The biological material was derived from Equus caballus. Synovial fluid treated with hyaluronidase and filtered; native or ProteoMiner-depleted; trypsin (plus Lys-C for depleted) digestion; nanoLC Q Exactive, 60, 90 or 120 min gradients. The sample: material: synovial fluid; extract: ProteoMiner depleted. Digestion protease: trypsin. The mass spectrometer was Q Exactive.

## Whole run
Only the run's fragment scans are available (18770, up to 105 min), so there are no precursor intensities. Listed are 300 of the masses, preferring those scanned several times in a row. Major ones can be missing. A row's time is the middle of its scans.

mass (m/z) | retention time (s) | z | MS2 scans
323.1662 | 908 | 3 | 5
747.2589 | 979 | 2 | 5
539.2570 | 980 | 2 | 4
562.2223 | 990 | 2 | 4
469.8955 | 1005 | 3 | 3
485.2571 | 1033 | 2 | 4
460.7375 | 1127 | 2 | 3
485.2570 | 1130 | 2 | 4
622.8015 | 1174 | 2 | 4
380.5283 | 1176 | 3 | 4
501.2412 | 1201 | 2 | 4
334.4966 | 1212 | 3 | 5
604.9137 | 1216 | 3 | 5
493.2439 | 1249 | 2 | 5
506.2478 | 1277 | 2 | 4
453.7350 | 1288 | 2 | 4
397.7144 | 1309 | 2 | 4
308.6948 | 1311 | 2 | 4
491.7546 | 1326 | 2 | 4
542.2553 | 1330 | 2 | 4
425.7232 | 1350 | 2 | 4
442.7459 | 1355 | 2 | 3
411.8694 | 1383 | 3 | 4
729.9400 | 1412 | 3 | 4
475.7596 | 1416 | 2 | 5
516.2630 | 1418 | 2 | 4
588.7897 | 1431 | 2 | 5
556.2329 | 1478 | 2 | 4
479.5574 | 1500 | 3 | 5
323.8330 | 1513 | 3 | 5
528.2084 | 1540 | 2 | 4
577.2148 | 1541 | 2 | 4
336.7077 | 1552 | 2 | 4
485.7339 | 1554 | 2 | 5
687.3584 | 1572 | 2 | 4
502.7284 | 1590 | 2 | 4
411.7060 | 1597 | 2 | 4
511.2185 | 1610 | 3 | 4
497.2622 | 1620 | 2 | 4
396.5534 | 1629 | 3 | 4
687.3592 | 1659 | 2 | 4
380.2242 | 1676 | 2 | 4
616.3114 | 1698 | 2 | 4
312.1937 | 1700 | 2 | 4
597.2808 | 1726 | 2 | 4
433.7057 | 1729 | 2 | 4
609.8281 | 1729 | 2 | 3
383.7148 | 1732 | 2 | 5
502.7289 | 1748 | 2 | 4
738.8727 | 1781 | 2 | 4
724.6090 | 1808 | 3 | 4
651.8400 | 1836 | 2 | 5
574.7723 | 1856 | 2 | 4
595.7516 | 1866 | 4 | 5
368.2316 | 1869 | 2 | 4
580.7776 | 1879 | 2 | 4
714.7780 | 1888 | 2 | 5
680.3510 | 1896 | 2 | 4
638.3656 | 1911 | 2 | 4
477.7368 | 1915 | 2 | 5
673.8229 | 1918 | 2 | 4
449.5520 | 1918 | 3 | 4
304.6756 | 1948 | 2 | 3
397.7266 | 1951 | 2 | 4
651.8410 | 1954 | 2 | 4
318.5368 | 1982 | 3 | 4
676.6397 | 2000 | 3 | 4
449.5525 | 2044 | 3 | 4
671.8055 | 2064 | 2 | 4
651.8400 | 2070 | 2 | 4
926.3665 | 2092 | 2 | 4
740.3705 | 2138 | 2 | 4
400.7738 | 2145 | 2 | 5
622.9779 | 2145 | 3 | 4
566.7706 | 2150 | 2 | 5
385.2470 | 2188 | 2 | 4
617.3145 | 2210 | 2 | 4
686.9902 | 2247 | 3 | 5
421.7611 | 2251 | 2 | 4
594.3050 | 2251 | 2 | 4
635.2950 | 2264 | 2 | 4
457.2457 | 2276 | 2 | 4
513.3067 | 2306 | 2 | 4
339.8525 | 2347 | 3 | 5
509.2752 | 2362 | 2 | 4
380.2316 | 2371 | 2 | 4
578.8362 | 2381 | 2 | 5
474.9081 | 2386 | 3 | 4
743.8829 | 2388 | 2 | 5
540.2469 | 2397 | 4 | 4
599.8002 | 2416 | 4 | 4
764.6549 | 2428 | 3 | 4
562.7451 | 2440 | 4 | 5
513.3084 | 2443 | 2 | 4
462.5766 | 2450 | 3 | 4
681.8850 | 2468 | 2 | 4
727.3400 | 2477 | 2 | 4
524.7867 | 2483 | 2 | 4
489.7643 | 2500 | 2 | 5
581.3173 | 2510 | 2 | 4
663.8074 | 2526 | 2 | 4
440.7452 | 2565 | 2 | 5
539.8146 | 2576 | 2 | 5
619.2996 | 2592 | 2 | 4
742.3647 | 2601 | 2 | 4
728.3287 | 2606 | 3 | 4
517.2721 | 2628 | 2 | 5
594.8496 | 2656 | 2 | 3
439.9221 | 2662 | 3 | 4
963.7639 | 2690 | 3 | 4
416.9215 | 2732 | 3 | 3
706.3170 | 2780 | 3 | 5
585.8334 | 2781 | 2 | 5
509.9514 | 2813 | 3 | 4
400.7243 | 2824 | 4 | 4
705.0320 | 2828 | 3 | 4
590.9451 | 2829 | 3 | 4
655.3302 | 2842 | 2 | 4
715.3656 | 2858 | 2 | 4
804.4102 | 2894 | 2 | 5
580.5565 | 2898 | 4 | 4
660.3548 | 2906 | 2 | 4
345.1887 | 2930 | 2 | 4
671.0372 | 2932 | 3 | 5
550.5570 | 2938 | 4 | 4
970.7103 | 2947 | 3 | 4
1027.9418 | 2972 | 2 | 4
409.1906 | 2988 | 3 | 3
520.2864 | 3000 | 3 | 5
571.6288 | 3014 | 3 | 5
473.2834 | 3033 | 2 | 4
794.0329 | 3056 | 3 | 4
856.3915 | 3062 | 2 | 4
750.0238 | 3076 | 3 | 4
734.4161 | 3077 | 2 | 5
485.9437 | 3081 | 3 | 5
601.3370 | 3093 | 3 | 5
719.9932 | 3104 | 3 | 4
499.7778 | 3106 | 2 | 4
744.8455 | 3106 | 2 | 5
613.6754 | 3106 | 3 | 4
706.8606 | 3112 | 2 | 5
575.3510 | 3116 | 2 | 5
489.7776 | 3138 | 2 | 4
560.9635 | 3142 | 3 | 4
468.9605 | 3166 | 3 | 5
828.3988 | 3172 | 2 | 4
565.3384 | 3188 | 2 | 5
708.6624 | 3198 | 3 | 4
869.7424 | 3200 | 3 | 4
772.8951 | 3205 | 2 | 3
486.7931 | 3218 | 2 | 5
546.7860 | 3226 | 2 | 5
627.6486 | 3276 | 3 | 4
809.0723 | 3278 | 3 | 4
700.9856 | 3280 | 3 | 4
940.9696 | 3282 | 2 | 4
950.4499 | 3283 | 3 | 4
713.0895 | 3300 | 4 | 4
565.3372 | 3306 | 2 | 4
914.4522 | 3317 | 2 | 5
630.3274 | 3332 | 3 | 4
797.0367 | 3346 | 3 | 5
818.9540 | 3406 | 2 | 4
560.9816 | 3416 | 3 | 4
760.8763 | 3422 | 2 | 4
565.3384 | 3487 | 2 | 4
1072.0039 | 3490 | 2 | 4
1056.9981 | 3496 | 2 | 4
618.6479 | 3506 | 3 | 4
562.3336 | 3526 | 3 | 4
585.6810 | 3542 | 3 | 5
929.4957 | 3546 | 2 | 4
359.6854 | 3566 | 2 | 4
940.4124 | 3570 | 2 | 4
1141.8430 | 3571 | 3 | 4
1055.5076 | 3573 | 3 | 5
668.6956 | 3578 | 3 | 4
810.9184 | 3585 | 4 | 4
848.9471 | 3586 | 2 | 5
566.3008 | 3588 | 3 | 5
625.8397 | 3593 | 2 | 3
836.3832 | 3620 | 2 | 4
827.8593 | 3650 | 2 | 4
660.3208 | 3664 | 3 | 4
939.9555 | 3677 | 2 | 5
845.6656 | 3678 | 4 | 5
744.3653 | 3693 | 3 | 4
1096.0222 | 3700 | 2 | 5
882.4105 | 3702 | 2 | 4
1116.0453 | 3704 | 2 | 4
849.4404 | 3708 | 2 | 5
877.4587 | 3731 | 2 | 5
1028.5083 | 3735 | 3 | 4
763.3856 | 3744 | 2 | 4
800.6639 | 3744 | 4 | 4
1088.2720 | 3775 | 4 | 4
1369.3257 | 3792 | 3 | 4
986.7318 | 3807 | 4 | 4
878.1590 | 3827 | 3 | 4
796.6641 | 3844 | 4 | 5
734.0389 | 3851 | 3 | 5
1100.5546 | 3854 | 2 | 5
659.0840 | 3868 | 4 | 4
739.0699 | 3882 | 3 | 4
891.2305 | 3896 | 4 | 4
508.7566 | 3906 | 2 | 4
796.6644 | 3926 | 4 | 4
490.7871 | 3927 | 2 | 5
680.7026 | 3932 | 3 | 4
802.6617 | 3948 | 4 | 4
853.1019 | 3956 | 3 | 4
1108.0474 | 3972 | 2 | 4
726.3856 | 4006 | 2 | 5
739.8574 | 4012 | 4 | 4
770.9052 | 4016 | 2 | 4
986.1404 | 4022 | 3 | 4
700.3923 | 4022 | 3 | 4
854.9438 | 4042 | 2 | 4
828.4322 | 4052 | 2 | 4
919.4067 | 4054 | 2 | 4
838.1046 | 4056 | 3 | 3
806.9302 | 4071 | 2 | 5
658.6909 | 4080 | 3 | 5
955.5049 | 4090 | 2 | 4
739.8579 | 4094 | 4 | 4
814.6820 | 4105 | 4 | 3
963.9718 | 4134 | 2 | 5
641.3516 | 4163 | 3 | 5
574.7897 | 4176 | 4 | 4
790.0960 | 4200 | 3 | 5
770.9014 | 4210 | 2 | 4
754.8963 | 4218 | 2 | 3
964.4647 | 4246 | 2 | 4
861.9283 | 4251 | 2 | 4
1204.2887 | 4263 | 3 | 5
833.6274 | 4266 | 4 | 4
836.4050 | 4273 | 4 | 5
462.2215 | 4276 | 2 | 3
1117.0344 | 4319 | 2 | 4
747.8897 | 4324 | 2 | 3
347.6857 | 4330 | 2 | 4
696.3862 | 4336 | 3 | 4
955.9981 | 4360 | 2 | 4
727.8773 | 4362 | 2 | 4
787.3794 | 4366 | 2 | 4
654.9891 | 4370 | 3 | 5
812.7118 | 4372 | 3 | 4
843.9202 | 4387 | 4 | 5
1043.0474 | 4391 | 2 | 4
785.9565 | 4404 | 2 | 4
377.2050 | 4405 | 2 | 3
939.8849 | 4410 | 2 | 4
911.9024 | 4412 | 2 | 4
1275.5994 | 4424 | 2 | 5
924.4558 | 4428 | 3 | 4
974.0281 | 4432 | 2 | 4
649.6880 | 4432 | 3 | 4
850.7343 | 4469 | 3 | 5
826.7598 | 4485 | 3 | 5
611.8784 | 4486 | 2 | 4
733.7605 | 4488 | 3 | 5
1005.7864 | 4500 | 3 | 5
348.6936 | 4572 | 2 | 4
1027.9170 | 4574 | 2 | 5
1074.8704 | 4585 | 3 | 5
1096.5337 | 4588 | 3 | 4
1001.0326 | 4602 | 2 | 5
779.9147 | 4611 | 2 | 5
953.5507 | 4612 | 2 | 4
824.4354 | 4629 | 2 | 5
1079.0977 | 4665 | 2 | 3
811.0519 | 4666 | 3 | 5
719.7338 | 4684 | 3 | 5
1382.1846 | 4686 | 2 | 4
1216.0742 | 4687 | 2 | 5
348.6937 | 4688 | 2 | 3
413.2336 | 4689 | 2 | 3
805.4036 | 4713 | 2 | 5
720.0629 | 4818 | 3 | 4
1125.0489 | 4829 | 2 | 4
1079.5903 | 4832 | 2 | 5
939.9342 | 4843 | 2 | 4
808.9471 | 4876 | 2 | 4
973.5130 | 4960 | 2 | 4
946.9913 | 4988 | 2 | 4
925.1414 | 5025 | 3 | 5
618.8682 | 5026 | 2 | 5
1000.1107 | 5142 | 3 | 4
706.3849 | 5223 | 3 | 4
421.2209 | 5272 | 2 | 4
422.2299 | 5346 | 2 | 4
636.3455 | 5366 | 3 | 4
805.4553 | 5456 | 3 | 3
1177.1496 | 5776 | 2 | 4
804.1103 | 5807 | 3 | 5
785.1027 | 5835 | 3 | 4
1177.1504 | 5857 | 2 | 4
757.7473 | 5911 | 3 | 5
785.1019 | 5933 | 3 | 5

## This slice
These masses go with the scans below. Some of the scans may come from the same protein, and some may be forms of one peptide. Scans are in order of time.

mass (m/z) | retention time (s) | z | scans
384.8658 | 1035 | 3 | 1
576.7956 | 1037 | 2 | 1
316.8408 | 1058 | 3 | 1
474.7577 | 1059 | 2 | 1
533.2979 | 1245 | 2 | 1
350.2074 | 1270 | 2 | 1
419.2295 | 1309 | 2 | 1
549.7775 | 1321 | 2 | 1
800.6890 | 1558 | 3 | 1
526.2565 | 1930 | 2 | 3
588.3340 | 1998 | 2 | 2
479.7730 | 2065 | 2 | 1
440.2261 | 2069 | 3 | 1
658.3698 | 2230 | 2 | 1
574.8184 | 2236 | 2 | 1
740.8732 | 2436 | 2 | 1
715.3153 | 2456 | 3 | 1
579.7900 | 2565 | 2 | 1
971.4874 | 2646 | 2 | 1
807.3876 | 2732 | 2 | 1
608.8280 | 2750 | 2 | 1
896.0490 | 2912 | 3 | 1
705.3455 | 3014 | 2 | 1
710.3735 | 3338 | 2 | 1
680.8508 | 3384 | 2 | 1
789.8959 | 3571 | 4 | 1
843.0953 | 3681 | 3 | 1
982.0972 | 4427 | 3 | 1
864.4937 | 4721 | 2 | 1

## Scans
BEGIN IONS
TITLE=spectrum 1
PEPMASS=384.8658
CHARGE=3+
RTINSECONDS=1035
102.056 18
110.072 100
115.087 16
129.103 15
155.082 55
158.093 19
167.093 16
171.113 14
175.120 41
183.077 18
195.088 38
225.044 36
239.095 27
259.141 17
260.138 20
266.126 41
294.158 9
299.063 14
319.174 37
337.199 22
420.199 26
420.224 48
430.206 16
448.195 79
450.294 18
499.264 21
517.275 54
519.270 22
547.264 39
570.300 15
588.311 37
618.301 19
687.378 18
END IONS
Annotated peaks:
110.07  imm(H)
448.20  b5-H2O
517.28  y5
420.22  y4
266.13  AGH internal
175.12  y1
547.26  b6-H2O
195.09  GH internal
588.31  y6
319.17  y3
499.26  y5-H2O
158.09  y1-NH3
618.30  b7-H2O
687.38  y7
102.06  a1
183.08  b2-H2O
259.14  y5++
167.09  GH-CO internal
570.30  y6-H2O
171.11  VA internal
294.16  GHV internal
Interpretation: EAAGHVAPTGSR
Conf.: secure, 99%
Other contenders: none found

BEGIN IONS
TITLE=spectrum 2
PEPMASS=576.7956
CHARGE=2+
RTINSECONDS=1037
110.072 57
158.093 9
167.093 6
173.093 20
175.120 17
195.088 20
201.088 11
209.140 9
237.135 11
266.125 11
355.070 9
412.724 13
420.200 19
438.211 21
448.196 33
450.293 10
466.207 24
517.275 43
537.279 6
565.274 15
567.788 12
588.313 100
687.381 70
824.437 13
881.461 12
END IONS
Same neutral mass as scan 1, in a different charge state and at about the same time. The peaks in common include that scan's y1, y5, y6 and y7.
Annotated peaks:
588.31  y6
687.38  y7
110.07  imm(H)
517.28  y5
448.20  b5-H2O
466.21  b5
438.21  a5
173.09  a2
195.09  GH internal
175.12  y1
565.27  b6
824.44  y8
412.72  y8++
567.79  p-H2O++
881.46  y9
266.13  AGH internal
201.09  b2
237.14  HV internal
158.09  y1-NH3
209.14  HV-CO internal
167.09  GH-CO internal
537.28  a6
Interpretation: EAAGHVAPTGSR
Conf.: secure, 99%
Other contenders: none found

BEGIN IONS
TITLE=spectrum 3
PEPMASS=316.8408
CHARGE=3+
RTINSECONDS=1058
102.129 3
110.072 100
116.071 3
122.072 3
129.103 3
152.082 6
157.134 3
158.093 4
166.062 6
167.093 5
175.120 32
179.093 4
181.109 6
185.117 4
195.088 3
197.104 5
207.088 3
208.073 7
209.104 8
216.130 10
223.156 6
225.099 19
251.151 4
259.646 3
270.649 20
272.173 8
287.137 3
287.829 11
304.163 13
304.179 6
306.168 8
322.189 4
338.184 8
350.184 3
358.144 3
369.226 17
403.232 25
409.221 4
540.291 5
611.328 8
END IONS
Annotated peaks:
110.07  imm(H)
175.12  y1
225.10  b2
338.18  b3
611.33  y5
306.17  y5++
272.17  y2
197.10  a2
158.09  y1-NH3
207.09  b2-H2O
Interpretation: HSLTHTPR
Conf.: probable, 95%
Other contenders: none found

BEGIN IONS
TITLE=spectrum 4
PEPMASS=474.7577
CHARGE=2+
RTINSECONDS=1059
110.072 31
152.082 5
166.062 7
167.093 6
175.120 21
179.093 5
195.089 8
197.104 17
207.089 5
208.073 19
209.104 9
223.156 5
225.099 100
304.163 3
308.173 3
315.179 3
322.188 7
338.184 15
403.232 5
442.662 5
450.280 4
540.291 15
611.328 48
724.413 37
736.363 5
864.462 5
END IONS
The same neutral mass as scan 3, in a different charge state and at about the same time. Shared peaks include scan 3's b2, b3, y1 and y5.
Annotated peaks:
225.10  b2
611.33  y5
724.41  y6
110.07  imm(H)
175.12  y1
197.10  a2
338.18  b3
207.09  b2-H2O
Interpretation: HSLTHTPR
Conf.: favoured, 70%
Other contenders: SHLTHTPR [outside chance, 20%]
These differ by one swap of neighbours.

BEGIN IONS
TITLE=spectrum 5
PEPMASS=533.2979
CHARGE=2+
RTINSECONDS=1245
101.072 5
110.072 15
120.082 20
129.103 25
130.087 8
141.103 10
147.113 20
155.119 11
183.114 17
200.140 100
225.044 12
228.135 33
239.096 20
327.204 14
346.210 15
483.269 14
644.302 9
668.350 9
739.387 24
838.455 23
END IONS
Annotated peaks:
200.14  a2
228.14  b2
129.10  y1-H2O
739.39  y8
838.46  y9
147.11  y1
346.21  y4
110.07  imm(H)
327.20  b3
483.27  y5
668.35  y7
130.09  y1-NH3
Interpretation: NLVANAHGAAK
Conf.: secure, 99%
Other contenders: none found

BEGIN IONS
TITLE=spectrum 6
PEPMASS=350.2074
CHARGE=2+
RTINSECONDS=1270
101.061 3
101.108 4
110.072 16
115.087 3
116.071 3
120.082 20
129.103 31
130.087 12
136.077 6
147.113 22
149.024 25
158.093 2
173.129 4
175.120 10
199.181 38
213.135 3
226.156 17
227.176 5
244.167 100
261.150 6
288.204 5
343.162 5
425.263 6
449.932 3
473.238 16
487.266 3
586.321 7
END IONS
Annotated peaks:
244.17  y2
199.18  a2
129.10  y1-H2O
147.11  y1
226.16  y2-H2O
473.24  y5
130.09  y1-NH3
586.32  y6
343.16  IGGD internal
227.18  b2
101.11  imm(K)
Interpretation: IIGGDPK
Conf.: probable, 95%
Other contenders: none found

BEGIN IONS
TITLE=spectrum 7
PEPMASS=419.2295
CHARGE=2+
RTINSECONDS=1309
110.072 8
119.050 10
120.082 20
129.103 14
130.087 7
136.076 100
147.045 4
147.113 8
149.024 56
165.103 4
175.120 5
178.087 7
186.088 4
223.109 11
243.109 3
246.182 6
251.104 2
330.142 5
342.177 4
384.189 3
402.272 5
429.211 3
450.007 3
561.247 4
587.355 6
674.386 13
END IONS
Annotated peaks:
136.08  imm(Y)
129.10  y1-H2O
674.39  y7
223.11  a2
147.11  y1
130.09  y1-NH3
587.36  y6
246.18  y2
330.14  SGQG internal
402.27  y4
342.18  GQGV internal
186.09  GQ internal
243.11  GQG internal
251.10  b2
Interpretation: YSGQGVVK
Conf.: secure, 99%
Other contenders: none found

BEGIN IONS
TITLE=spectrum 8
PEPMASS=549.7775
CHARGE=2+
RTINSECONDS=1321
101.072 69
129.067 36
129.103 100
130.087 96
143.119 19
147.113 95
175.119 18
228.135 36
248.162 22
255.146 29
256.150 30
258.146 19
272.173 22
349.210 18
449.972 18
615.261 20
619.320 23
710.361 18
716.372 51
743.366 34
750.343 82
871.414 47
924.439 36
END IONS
Annotated peaks:
129.10  y1-H2O
130.09  y1-NH3
147.11  y1
750.34  b8
101.07  a2
871.41  y8
129.07  b2
228.14  b3
248.16  y2
258.15  TGV internal
349.21  y3
Interpretation: GAVQTGVDTTK with a sodium ion in place of a proton (+21.982 Da); the site is not settled
Conf.: probable, 90%
Other contenders: none found

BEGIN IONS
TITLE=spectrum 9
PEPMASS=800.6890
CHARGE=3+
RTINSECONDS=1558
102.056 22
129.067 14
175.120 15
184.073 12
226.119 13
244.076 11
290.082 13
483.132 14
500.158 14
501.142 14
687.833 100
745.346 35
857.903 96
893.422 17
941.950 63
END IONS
Annotated peaks:
687.83  y13++
857.90  y16++
941.95  y18++
745.35  y14++
102.06  a1
893.42  y17++
175.12  y1
500.16  b4-H2O
129.07  GA internal
501.14  b4-NH3
290.08  b2
226.12  PQ internal
Interpretation: EC(cam)NNPAPQN(deam)GGASC(cam)PGREVQTR
Conf.: probable, 90%
Other contenders: none found

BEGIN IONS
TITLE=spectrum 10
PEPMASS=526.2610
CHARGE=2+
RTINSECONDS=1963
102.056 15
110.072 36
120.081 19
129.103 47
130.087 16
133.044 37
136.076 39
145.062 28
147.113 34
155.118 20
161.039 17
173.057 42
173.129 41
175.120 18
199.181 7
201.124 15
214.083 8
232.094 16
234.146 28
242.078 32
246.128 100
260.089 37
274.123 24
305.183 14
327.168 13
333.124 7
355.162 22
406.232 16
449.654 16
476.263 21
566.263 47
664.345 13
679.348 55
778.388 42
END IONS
Annotated peaks:
246.13  IC(cam)-CO internal
679.35  y6
129.10  y1-H2O
566.26  y5
173.06  b2
173.13  SL-CO internal
260.09  b3
133.04  imm(C(cam))
147.11  y1
242.08  b3-H2O
145.06  a2
234.15  y2
274.12  IC(cam) internal
355.16  b4-H2O
130.09  y1-NH3
232.09  a3
406.23  y4
201.12  SL internal
305.18  y3
333.12  C(cam)TA internal
Interpretation: DGSLIC(cam)TASK
Conf.: secure, 99%
Other contenders: none found

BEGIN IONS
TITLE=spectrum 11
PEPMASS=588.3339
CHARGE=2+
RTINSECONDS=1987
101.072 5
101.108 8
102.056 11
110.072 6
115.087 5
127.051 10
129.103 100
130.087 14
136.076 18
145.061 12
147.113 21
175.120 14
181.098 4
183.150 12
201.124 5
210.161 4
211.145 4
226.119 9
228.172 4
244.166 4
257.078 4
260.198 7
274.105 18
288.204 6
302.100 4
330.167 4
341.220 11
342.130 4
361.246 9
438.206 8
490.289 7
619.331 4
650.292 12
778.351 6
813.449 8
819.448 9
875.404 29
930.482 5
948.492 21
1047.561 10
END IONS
Annotated peaks:
129.10  y1-H2O
948.49  y8
147.11  y1
130.09  y1-NH3
102.06  imm(E)
1047.56  y9
361.25  y3
819.45  y7
101.11  a1
260.20  y2
490.29  y4
930.48  y8-H2O
619.33  y5
228.17  b2
211.15  b2-NH3
210.16  b2-H2O
330.17  ESL internal
Interpretation: KVESLEETLK
Conf.: secure, 99%
Other contenders: none found

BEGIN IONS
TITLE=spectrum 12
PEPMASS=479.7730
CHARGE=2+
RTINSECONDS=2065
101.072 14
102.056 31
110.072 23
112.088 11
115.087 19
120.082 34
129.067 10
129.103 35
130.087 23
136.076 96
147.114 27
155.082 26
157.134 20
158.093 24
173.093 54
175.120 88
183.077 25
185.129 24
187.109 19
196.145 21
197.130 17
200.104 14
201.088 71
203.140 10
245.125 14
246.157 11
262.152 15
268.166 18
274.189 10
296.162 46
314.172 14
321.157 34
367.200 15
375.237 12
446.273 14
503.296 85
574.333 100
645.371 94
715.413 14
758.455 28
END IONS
Annotated peaks:
574.33  y6
645.37  y7
175.12  y1
503.30  y5
201.09  b2
173.09  a2
296.16  b3-H2O
102.06  a1
758.46  y8
183.08  b2-H2O
185.13  AL internal
158.09  y1-NH3
157.13  AL-CO internal
367.20  b4-H2O
262.15  y2
245.13  y2-NH3
200.10  AAG internal
314.17  b3
446.27  y4
101.07  AG-CO internal
375.24  y3
112.09  imm(R-NH3)
129.07  AG internal
Interpretation: EALAAGALSR
Conf.: secure, 99%
Other contenders: none found

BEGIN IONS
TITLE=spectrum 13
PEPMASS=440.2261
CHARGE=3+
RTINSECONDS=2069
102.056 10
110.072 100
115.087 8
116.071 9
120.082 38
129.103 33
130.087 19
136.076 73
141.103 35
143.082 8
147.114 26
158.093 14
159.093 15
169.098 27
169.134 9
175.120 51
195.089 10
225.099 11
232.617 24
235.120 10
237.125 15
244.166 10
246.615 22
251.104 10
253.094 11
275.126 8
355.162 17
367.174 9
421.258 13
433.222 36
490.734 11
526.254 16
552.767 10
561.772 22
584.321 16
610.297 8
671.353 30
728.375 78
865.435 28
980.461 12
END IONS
Annotated peaks:
110.07  imm(H)
728.38  y6
136.08  imm(Y)
175.12  y1
120.08  imm(F)
433.22  y7++
141.10  PA-CO internal
671.35  y5
865.44  y7
169.10  PA internal
561.77  y10++
355.16  PAAD internal
584.32  y4
526.25  y9++
158.09  y1-NH3
421.26  y3
980.46  y8
225.10  DH-CO internal
490.73  y8++
253.09  DH internal
251.10  SY internal
552.77  y10-H2O++
195.09  HG internal
169.13  a2
143.08  AA internal
115.09  AA-CO internal
610.30  y11++
Interpretation: VPAADHGSYFVR
Conf.: secure, 99%
Other contenders: none found

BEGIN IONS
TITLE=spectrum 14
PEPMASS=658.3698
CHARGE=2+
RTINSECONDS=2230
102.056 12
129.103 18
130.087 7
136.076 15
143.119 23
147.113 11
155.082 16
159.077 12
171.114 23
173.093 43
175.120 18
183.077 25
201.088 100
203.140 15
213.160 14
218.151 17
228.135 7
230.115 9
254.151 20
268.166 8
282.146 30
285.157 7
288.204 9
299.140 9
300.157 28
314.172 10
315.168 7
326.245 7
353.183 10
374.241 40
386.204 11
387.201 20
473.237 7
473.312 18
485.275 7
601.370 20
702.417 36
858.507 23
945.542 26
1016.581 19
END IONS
Annotated peaks:
201.09  b2
173.09  a2
374.24  y4
702.42  y8
282.15  b3-H2O
300.16  b3
945.54  y11
183.08  b2-H2O
171.11  AV internal
143.12  AV-CO internal
858.51  y10
601.37  y7
1016.58  y12
473.31  y5
129.10  y1-H2O
218.15  y2
102.06  a1
159.08  AS internal
147.11  y1
353.18  b4-H2O
230.12  TGA internal
285.16  GAVG internal
315.17  VASG internal
130.09  y1-NH3
228.14  GAV internal
Interpretation: EAVASGVTGAVGVAK
Conf.: secure, 99%
Other contenders: none found

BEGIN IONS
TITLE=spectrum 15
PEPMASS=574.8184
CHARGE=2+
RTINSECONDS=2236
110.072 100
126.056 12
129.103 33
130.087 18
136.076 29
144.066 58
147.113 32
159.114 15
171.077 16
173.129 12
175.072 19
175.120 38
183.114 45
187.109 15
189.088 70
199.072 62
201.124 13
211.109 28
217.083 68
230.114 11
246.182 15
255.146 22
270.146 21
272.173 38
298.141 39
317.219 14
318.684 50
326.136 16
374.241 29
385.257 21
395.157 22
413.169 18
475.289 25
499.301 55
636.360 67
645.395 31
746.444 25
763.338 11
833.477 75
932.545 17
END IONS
Annotated peaks:
833.48  y9
189.09  a2
217.08  b2
199.07  b2-H2O
298.14  b3-H2O
129.10  y1-H2O
147.11  y1
645.40  y7
374.24  y4
746.44  y8
475.29  y5
130.09  y1-NH3
932.55  y10
246.18  y2
317.22  y3
230.11  TGA internal
Interpretation: DTVSTGLTGAVK
Conf.: probable, 90%
Other contenders: none found

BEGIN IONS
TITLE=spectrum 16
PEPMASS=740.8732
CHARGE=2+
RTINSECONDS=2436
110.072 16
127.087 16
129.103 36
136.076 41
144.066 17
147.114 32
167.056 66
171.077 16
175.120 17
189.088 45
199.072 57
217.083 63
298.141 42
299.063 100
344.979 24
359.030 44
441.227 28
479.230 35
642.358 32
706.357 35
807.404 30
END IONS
Annotated peaks:
217.08  b2
199.07  b2-H2O
189.09  a2
298.14  b3-H2O
129.10  y1-H2O
706.36  y7
479.23  y4
147.11  y1
642.36  y7-CH4SO
807.40  y8
Interpretation: DTVSTGLTGAVNM(ox)AK
Conf.: probable, 90%
Other contenders: none found

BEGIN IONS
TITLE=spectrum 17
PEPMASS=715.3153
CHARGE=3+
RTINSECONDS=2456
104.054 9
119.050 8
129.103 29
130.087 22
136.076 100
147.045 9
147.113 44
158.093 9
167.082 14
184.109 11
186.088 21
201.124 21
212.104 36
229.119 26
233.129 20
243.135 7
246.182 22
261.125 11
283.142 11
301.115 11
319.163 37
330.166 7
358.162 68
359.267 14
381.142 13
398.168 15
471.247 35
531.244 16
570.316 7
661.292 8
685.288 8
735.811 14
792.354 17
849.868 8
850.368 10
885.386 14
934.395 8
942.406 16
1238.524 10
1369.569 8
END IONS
Annotated peaks:
136.08  imm(Y)
147.11  y1
319.16  y3
212.10  PN internal
129.10  y1-H2O
229.12  DL internal
130.09  y1-NH3
201.12  DL-CO internal
186.09  NA internal
233.13  a2
792.35  y13++
531.24  y5
942.41  y16++
398.17  PNAD internal
735.81  y12++
885.39  y15++
283.14  PNA internal
184.11  PN-CO internal
301.12  NAD internal
261.13  b2
1238.52  y10
850.37  y14++ isotope
158.09  NA-CO internal
104.05  imm(M)
849.87  y14++
685.29  y11++
1369.57  y11
330.17  DLT internal
Interpretation: YPNADLTMNYC(cam)RNPDGDK
Conf.: secure, 99%
Other contenders: none found

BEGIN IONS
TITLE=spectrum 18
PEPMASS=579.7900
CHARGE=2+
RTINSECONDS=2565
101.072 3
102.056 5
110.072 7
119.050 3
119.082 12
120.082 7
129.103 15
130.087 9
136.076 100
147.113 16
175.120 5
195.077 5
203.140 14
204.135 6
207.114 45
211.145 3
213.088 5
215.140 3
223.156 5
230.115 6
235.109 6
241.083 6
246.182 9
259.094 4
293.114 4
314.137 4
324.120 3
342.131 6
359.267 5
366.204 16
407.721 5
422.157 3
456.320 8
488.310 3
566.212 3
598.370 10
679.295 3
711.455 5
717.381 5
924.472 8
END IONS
Annotated peaks:
136.08  imm(Y)
207.11  a2
147.11  y1
129.10  y1-H2O
130.09  y1-NH3
246.18  y2
924.47  y8
241.08  EE-H2O internal
235.11  b2
102.06  imm(E)
359.27  y3
259.09  EE internal
293.11  YE internal
488.31  y4
422.16  YEE internal
Interpretation: AYGSYEELVK
Conf.: secure, 99%
Other contenders: none found

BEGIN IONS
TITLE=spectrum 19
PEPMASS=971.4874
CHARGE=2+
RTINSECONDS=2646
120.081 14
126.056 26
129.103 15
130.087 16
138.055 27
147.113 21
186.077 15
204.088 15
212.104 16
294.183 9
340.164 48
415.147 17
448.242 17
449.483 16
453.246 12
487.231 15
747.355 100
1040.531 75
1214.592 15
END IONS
Annotated peaks:
747.36  y7
1040.53  y10
340.16  PNQ internal
147.11  y1
448.24  y4
415.15  PSDD internal
212.10  PN internal
130.09  y1-NH3
1214.59  y12
129.10  y1-H2O
487.23  PNQF internal
120.08  imm(F)
453.25  b4
294.18  PPV internal
Interpretation: IPNQFQSSPPVPSDDSVK
Conf.: probable, 90%
Other contenders: none found

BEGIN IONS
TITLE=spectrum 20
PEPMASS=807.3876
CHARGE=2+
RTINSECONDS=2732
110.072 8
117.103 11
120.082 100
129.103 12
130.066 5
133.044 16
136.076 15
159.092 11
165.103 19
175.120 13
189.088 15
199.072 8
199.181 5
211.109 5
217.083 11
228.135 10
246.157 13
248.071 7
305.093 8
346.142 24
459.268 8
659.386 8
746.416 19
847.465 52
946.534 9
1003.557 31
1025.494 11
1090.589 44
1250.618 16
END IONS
Annotated peaks:
120.08  imm(F)
847.47  y8
1090.59  y11
1003.56  y10
346.14  b3-H2O
746.42  y7
1250.62  y12
133.04  imm(C(cam))
189.09  a2
175.12  y1
246.16  y2
217.08  b2
946.53  y9
199.07  b2-H2O
305.09  C(cam)SG internal
459.27  y4
659.39  y6
248.07  C(cam)S internal
Interpretation: DTFC(cam)SGVTSTVNVAR
Conf.: secure, 99%
Other contenders: none found

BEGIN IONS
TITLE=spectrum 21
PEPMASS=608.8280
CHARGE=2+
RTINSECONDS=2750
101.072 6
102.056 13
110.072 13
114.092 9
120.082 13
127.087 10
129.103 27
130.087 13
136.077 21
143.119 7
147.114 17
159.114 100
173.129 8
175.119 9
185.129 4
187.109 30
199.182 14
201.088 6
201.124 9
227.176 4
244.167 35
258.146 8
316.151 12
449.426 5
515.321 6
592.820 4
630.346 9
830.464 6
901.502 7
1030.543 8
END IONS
Annotated peaks:
159.11  a2
244.17  y2
187.11  b2
129.10  y1-H2O
147.11  y1
102.06  imm(E)
130.09  y1-NH3
316.15  b3
201.12  SL internal
630.35  y6
1030.54  y10
173.13  SL-CO internal
901.50  y9
201.09  EA internal
515.32  y5
830.46  y8
Interpretation: SVEASLDASLPK
Conf.: secure, 99%
Other contenders: none found

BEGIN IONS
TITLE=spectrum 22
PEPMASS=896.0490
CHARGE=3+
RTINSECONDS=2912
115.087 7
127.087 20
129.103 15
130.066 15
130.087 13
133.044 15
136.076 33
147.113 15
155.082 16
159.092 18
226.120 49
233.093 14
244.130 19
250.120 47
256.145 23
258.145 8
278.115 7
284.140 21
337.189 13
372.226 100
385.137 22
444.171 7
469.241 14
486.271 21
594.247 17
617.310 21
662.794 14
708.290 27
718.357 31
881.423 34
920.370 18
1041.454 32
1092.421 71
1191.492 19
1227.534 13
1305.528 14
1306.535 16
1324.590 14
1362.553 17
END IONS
Annotated peaks:
372.23  y3
1092.42  b9
226.12  PQ internal
250.12  a2
881.42  y7
136.08  imm(Y)
1041.45  y8
718.36  y6
708.29  b5
256.15  PW-CO internal
385.14  PDGD internal
486.27  y4
284.14  PW internal
617.31  y5
127.09  GP-CO internal
1191.49  b10
920.37  b7
159.09  imm(W)
1362.55  b12
594.25  b4
155.08  GP internal
1306.54  b11 isotope
147.11  y1
129.10  y1-H2O
133.04  imm(C(cam))
662.79  y10++
1324.59  y10
1305.53  b11
469.24  y4-NH3
1227.53  y9
130.09  y1-NH3
258.15  y2-NH3
444.17  PWC(cam) internal
278.12  b2
Interpretation: NYC(cam)RNPDGDVNGPWC(cam)YTMNPQK
Conf.: secure, 99%
Other contenders: none found

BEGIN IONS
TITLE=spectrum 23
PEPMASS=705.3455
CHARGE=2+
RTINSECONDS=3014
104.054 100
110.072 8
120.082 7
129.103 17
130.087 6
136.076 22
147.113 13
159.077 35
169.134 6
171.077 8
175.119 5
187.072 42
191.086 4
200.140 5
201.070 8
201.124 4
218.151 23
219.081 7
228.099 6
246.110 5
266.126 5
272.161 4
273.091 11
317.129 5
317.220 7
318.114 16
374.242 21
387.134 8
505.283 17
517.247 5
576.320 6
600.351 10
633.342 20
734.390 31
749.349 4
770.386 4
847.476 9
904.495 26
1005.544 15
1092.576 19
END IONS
Annotated peaks:
104.05  imm(M)
187.07  b2
159.08  a2
734.39  y8
904.50  y10
218.15  y2
374.24  y4
633.34  y7
1092.58  y12
505.28  y5
129.10  y1-H2O
318.11  b3
1005.54  y11
147.11  y1
847.48  y9
387.13  b4-H2O
201.07  MS-H2O internal
317.22  y3
219.08  MS internal
228.10  STG-H2O internal
576.32  y6
130.09  y1-NH3
317.13  GAMG internal
200.14  y2-H2O
246.11  STG internal
201.12  y2-NH3
272.16  TGL internal
191.09  MS-CO internal
Interpretation: DAMSTGLTGAMGVAK
Conf.: secure, 99%
Other contenders: none found

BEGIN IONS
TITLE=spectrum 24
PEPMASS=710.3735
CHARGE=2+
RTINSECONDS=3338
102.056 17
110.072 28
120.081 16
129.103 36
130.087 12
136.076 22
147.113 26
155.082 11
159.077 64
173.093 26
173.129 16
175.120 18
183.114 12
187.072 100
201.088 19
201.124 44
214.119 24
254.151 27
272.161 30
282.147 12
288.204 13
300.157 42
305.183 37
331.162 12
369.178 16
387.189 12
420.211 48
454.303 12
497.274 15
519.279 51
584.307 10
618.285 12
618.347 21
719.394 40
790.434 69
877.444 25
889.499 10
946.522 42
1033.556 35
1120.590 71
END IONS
Annotated peaks:
187.07  b2
1120.59  y12
790.43  y8
159.08  a2
519.28  y5
420.21  y4
201.12  y2-NH3
946.52  y10
300.16  b3
719.39  y7
305.18  y3
129.10  y1-H2O
1033.56  y11
272.16  a3
173.09  AT internal
147.11  y1
618.35  y6
369.18  b4-H2O
331.16  SSGV internal
130.09  y1-NH3
387.19  b4
282.15  b3-H2O
155.08  AT-H2O internal
889.50  y9
Interpretation: DAISSGVATVVDSAK
Conf.: secure, 99%
Other contenders: none found

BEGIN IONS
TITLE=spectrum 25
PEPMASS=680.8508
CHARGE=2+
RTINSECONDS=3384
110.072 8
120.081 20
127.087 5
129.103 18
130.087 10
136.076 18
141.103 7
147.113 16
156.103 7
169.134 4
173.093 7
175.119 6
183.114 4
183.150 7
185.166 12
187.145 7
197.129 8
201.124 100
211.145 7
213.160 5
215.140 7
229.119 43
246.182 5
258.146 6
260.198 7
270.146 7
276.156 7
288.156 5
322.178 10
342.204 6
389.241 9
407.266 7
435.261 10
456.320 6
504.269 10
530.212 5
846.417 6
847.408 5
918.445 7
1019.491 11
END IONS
Annotated peaks:
201.12  a2
229.12  b2
129.10  y1-H2O
147.11  y1
1019.49  y9
504.27  y4
130.09  y1-NH3
389.24  y3
197.13  LT-H2O internal
215.14  LT internal
276.16  y2
187.15  LT-CO internal
918.45  y8
173.09  TA internal
258.15  y2-H2O
342.20  b3
847.41  y7
Interpretation: DILTAN(deam)DIDIEK
Conf.: probable, 95%
Other contenders: none found

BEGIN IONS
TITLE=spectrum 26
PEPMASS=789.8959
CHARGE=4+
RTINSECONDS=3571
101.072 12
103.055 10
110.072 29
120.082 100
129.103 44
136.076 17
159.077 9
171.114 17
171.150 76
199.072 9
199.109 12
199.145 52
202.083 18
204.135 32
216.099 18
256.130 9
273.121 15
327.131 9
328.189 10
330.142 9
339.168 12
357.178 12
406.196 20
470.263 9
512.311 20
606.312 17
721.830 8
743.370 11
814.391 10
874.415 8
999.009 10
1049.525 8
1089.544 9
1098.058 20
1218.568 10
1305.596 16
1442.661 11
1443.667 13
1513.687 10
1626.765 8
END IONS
Annotated peaks:
120.08  imm(F)
171.15  a2
199.15  b2
129.10  y1-H2O
204.14  y2
110.07  imm(H)
1098.06  y21++
406.20  y4
202.08  NS internal
216.10  SQ internal
606.31  y6
171.11  PT-CO internal
1305.60  y12
273.12  NSA internal
1443.67  y13 isotope
199.11  PT internal
357.18  PTGT internal
101.07  imm(Q)
1442.66  y13
743.37  y7
1218.57  y11
328.19  b3
1513.69  y14
999.01  y19++
256.13  PTG internal
330.14  SQN internal
159.08  SA internal
1089.54  y21-NH3++
470.26  PTGTI internal
721.83  y13++
1626.77  y15
874.42  y8
1049.53  y20++
Interpretation: VVESQNSAFPTGTIVLAHSGWTMHSISDGK
Conf.: secure, 99%
Other contenders: none found

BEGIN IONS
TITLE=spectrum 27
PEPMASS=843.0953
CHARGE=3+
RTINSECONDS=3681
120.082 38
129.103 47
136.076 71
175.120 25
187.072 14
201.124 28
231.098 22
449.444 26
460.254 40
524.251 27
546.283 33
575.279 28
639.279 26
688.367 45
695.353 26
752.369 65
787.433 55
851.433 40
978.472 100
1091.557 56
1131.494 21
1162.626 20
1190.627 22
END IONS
Annotated peaks:
978.47  b8
136.08  imm(Y)
752.37  b6
1091.56  b9
787.43  y7-CH4SO
688.37  y6-CH4SO
460.25  y4-CH4SO
851.43  y7
120.08  imm(F)
546.28  b9++
575.28  y5-CH4SO
524.25  y4
695.35  b5
639.28  y5
175.12  y1
1190.63  b10
1162.63  a10
187.07  EG internal
Interpretation: VRFYEGPELVADSNVVLDTTM(ox)R
Conf.: probable, 90%
Other contenders: none found

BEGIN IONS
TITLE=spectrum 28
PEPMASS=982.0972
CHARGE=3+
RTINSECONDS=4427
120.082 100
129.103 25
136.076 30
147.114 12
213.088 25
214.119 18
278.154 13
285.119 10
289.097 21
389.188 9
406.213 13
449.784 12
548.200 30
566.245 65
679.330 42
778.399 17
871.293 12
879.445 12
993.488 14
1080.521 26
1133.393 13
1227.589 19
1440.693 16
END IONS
Annotated peaks:
120.08  imm(F)
566.25  y4
679.33  y5
548.20  PDGYD internal
136.08  imm(Y)
1080.52  y9
213.09  PD internal
129.10  y1-H2O
289.10  C(cam)Q internal
1227.59  y10
214.12  NV internal
778.40  y6
1440.69  y13
993.49  y8
278.15  y2
406.21  y3
879.45  y7
147.11  y1
389.19  y3-NH3
Interpretation: ASPDGYDC(cam)YFDNVGGVFSNTVIC(cam)QMK
Conf.: probable, 90%
Other contenders: none found

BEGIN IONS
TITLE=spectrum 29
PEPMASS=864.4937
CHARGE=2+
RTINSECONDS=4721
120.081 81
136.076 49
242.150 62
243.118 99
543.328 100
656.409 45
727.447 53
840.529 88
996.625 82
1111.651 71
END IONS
Annotated peaks:
543.33  y5
840.53  y8
996.63  y10
120.08  imm(F)
1111.65  y11
242.15  b3
727.45  y7
656.41  y6
Interpretation: AAVFDLDGVLALPSIAR
Conf.: probable, 90%
Other contenders: none found

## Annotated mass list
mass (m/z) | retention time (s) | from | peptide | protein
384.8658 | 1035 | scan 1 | EAAGHVAPTGSR | PLIN4
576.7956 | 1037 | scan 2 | EAAGHVAPTGSR | PLIN4
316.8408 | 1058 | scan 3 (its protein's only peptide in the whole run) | HSLTHTPR | OSR2 (rests on one peptide)
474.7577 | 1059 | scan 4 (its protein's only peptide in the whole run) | HSLTHTPR (uncertain) | OSR2, if the peptide is right (rests on one peptide)
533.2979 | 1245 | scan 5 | NLVANAHGAAK | PLIN4
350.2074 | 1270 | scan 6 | IIGGDPK | WDR1
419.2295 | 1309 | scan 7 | YSGQGVVK | WDR1
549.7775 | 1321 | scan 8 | GAVQTGVDTTK + a sodium ion in place of a proton (+21.982 Da) (site open) | PLIN4
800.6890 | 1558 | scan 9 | EC(cam)NNPAPQN(deam)GGASC(cam)PGREVQTR | C8A
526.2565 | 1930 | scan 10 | DGSLIC(cam)TASK | CORO1C
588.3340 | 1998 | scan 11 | KVESLEETLK | PTGR1
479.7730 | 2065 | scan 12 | EALAAGALSR | PLIN4
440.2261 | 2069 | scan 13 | VPAADHGSYFVR | PLIN4
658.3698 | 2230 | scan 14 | EAVASGVTGAVGVAK | PLIN4
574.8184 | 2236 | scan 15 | DTVSTGLTGAVK | PLIN4
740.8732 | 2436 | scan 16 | DTVSTGLTGAVNM(ox)AK | PLIN4
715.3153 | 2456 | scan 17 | YPNADLTMNYC(cam)RNPDGDK | PLG
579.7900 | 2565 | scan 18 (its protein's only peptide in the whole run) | AYGSYEELVK | DHDH (rests on one peptide)
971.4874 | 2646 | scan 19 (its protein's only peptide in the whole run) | IPNQFQSSPPVPSDDSVK | HEBP1 (rests on one peptide)
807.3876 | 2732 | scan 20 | DTFC(cam)SGVTSTVNVAR | PLIN4
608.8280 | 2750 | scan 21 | SVEASLDASLPK | AHNAK nucleoprotein 2 (A0A5F5PN84)
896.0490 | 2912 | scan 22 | NYC(cam)RNPDGDVNGPWC(cam)YTMNPQK | PLG
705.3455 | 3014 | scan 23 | DAMSTGLTGAMGVAK | PLIN4
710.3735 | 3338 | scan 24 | DAISSGVATVVDSAK | PLIN4
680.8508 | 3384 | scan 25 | DILTAN(deam)DIDIEK | APOD
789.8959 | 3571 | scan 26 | VVESQNSAFPTGTIVLAHSGWTMHSISDGK | PTGR1
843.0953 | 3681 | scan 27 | VRFYEGPELVADSNVVLDTTM(ox)R | COMP
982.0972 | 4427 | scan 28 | ASPDGYDC(cam)YFDNVGGVFSNTVIC(cam)QMK | PTGR1
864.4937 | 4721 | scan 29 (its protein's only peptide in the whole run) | AAVFDLDGVLALPSIAR | EPHX2 (rests on one peptide)

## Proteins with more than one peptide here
- Scans 1, 2, 5, 8, 12, 13, 14, 15, 16, 20, 23 and 24: 11 peptides of Perilipin-4 (PLIN4, A0A3Q2LFC7). These scans cover residues 33-43, 103-117, 136-161, 202-216, 400-414, 796-807, 1027-1041, 1164-1175, 1215-1226 and 1295-1304 of its 1405 residues.
- Scans 6 and 7: 2 peptides of WD repeat-containing protein 1 (WDR1, F6Z8W0). These scans cover residues 22-28 and 398-405 of its 606 residues.
- Scans 11, 26 and 28: 3 peptides of Prostaglandin reductase 1 (PTGR1, A0A9L0S2F1). These scans cover residues 71-100, 195-204 and 206-231 of its 329 residues.
- Scans 17 and 22: 2 peptides of Plasminogen (PLG, A0A9L0SQ87). These scans cover residues 483-500 and 597-618 of its 878 residues.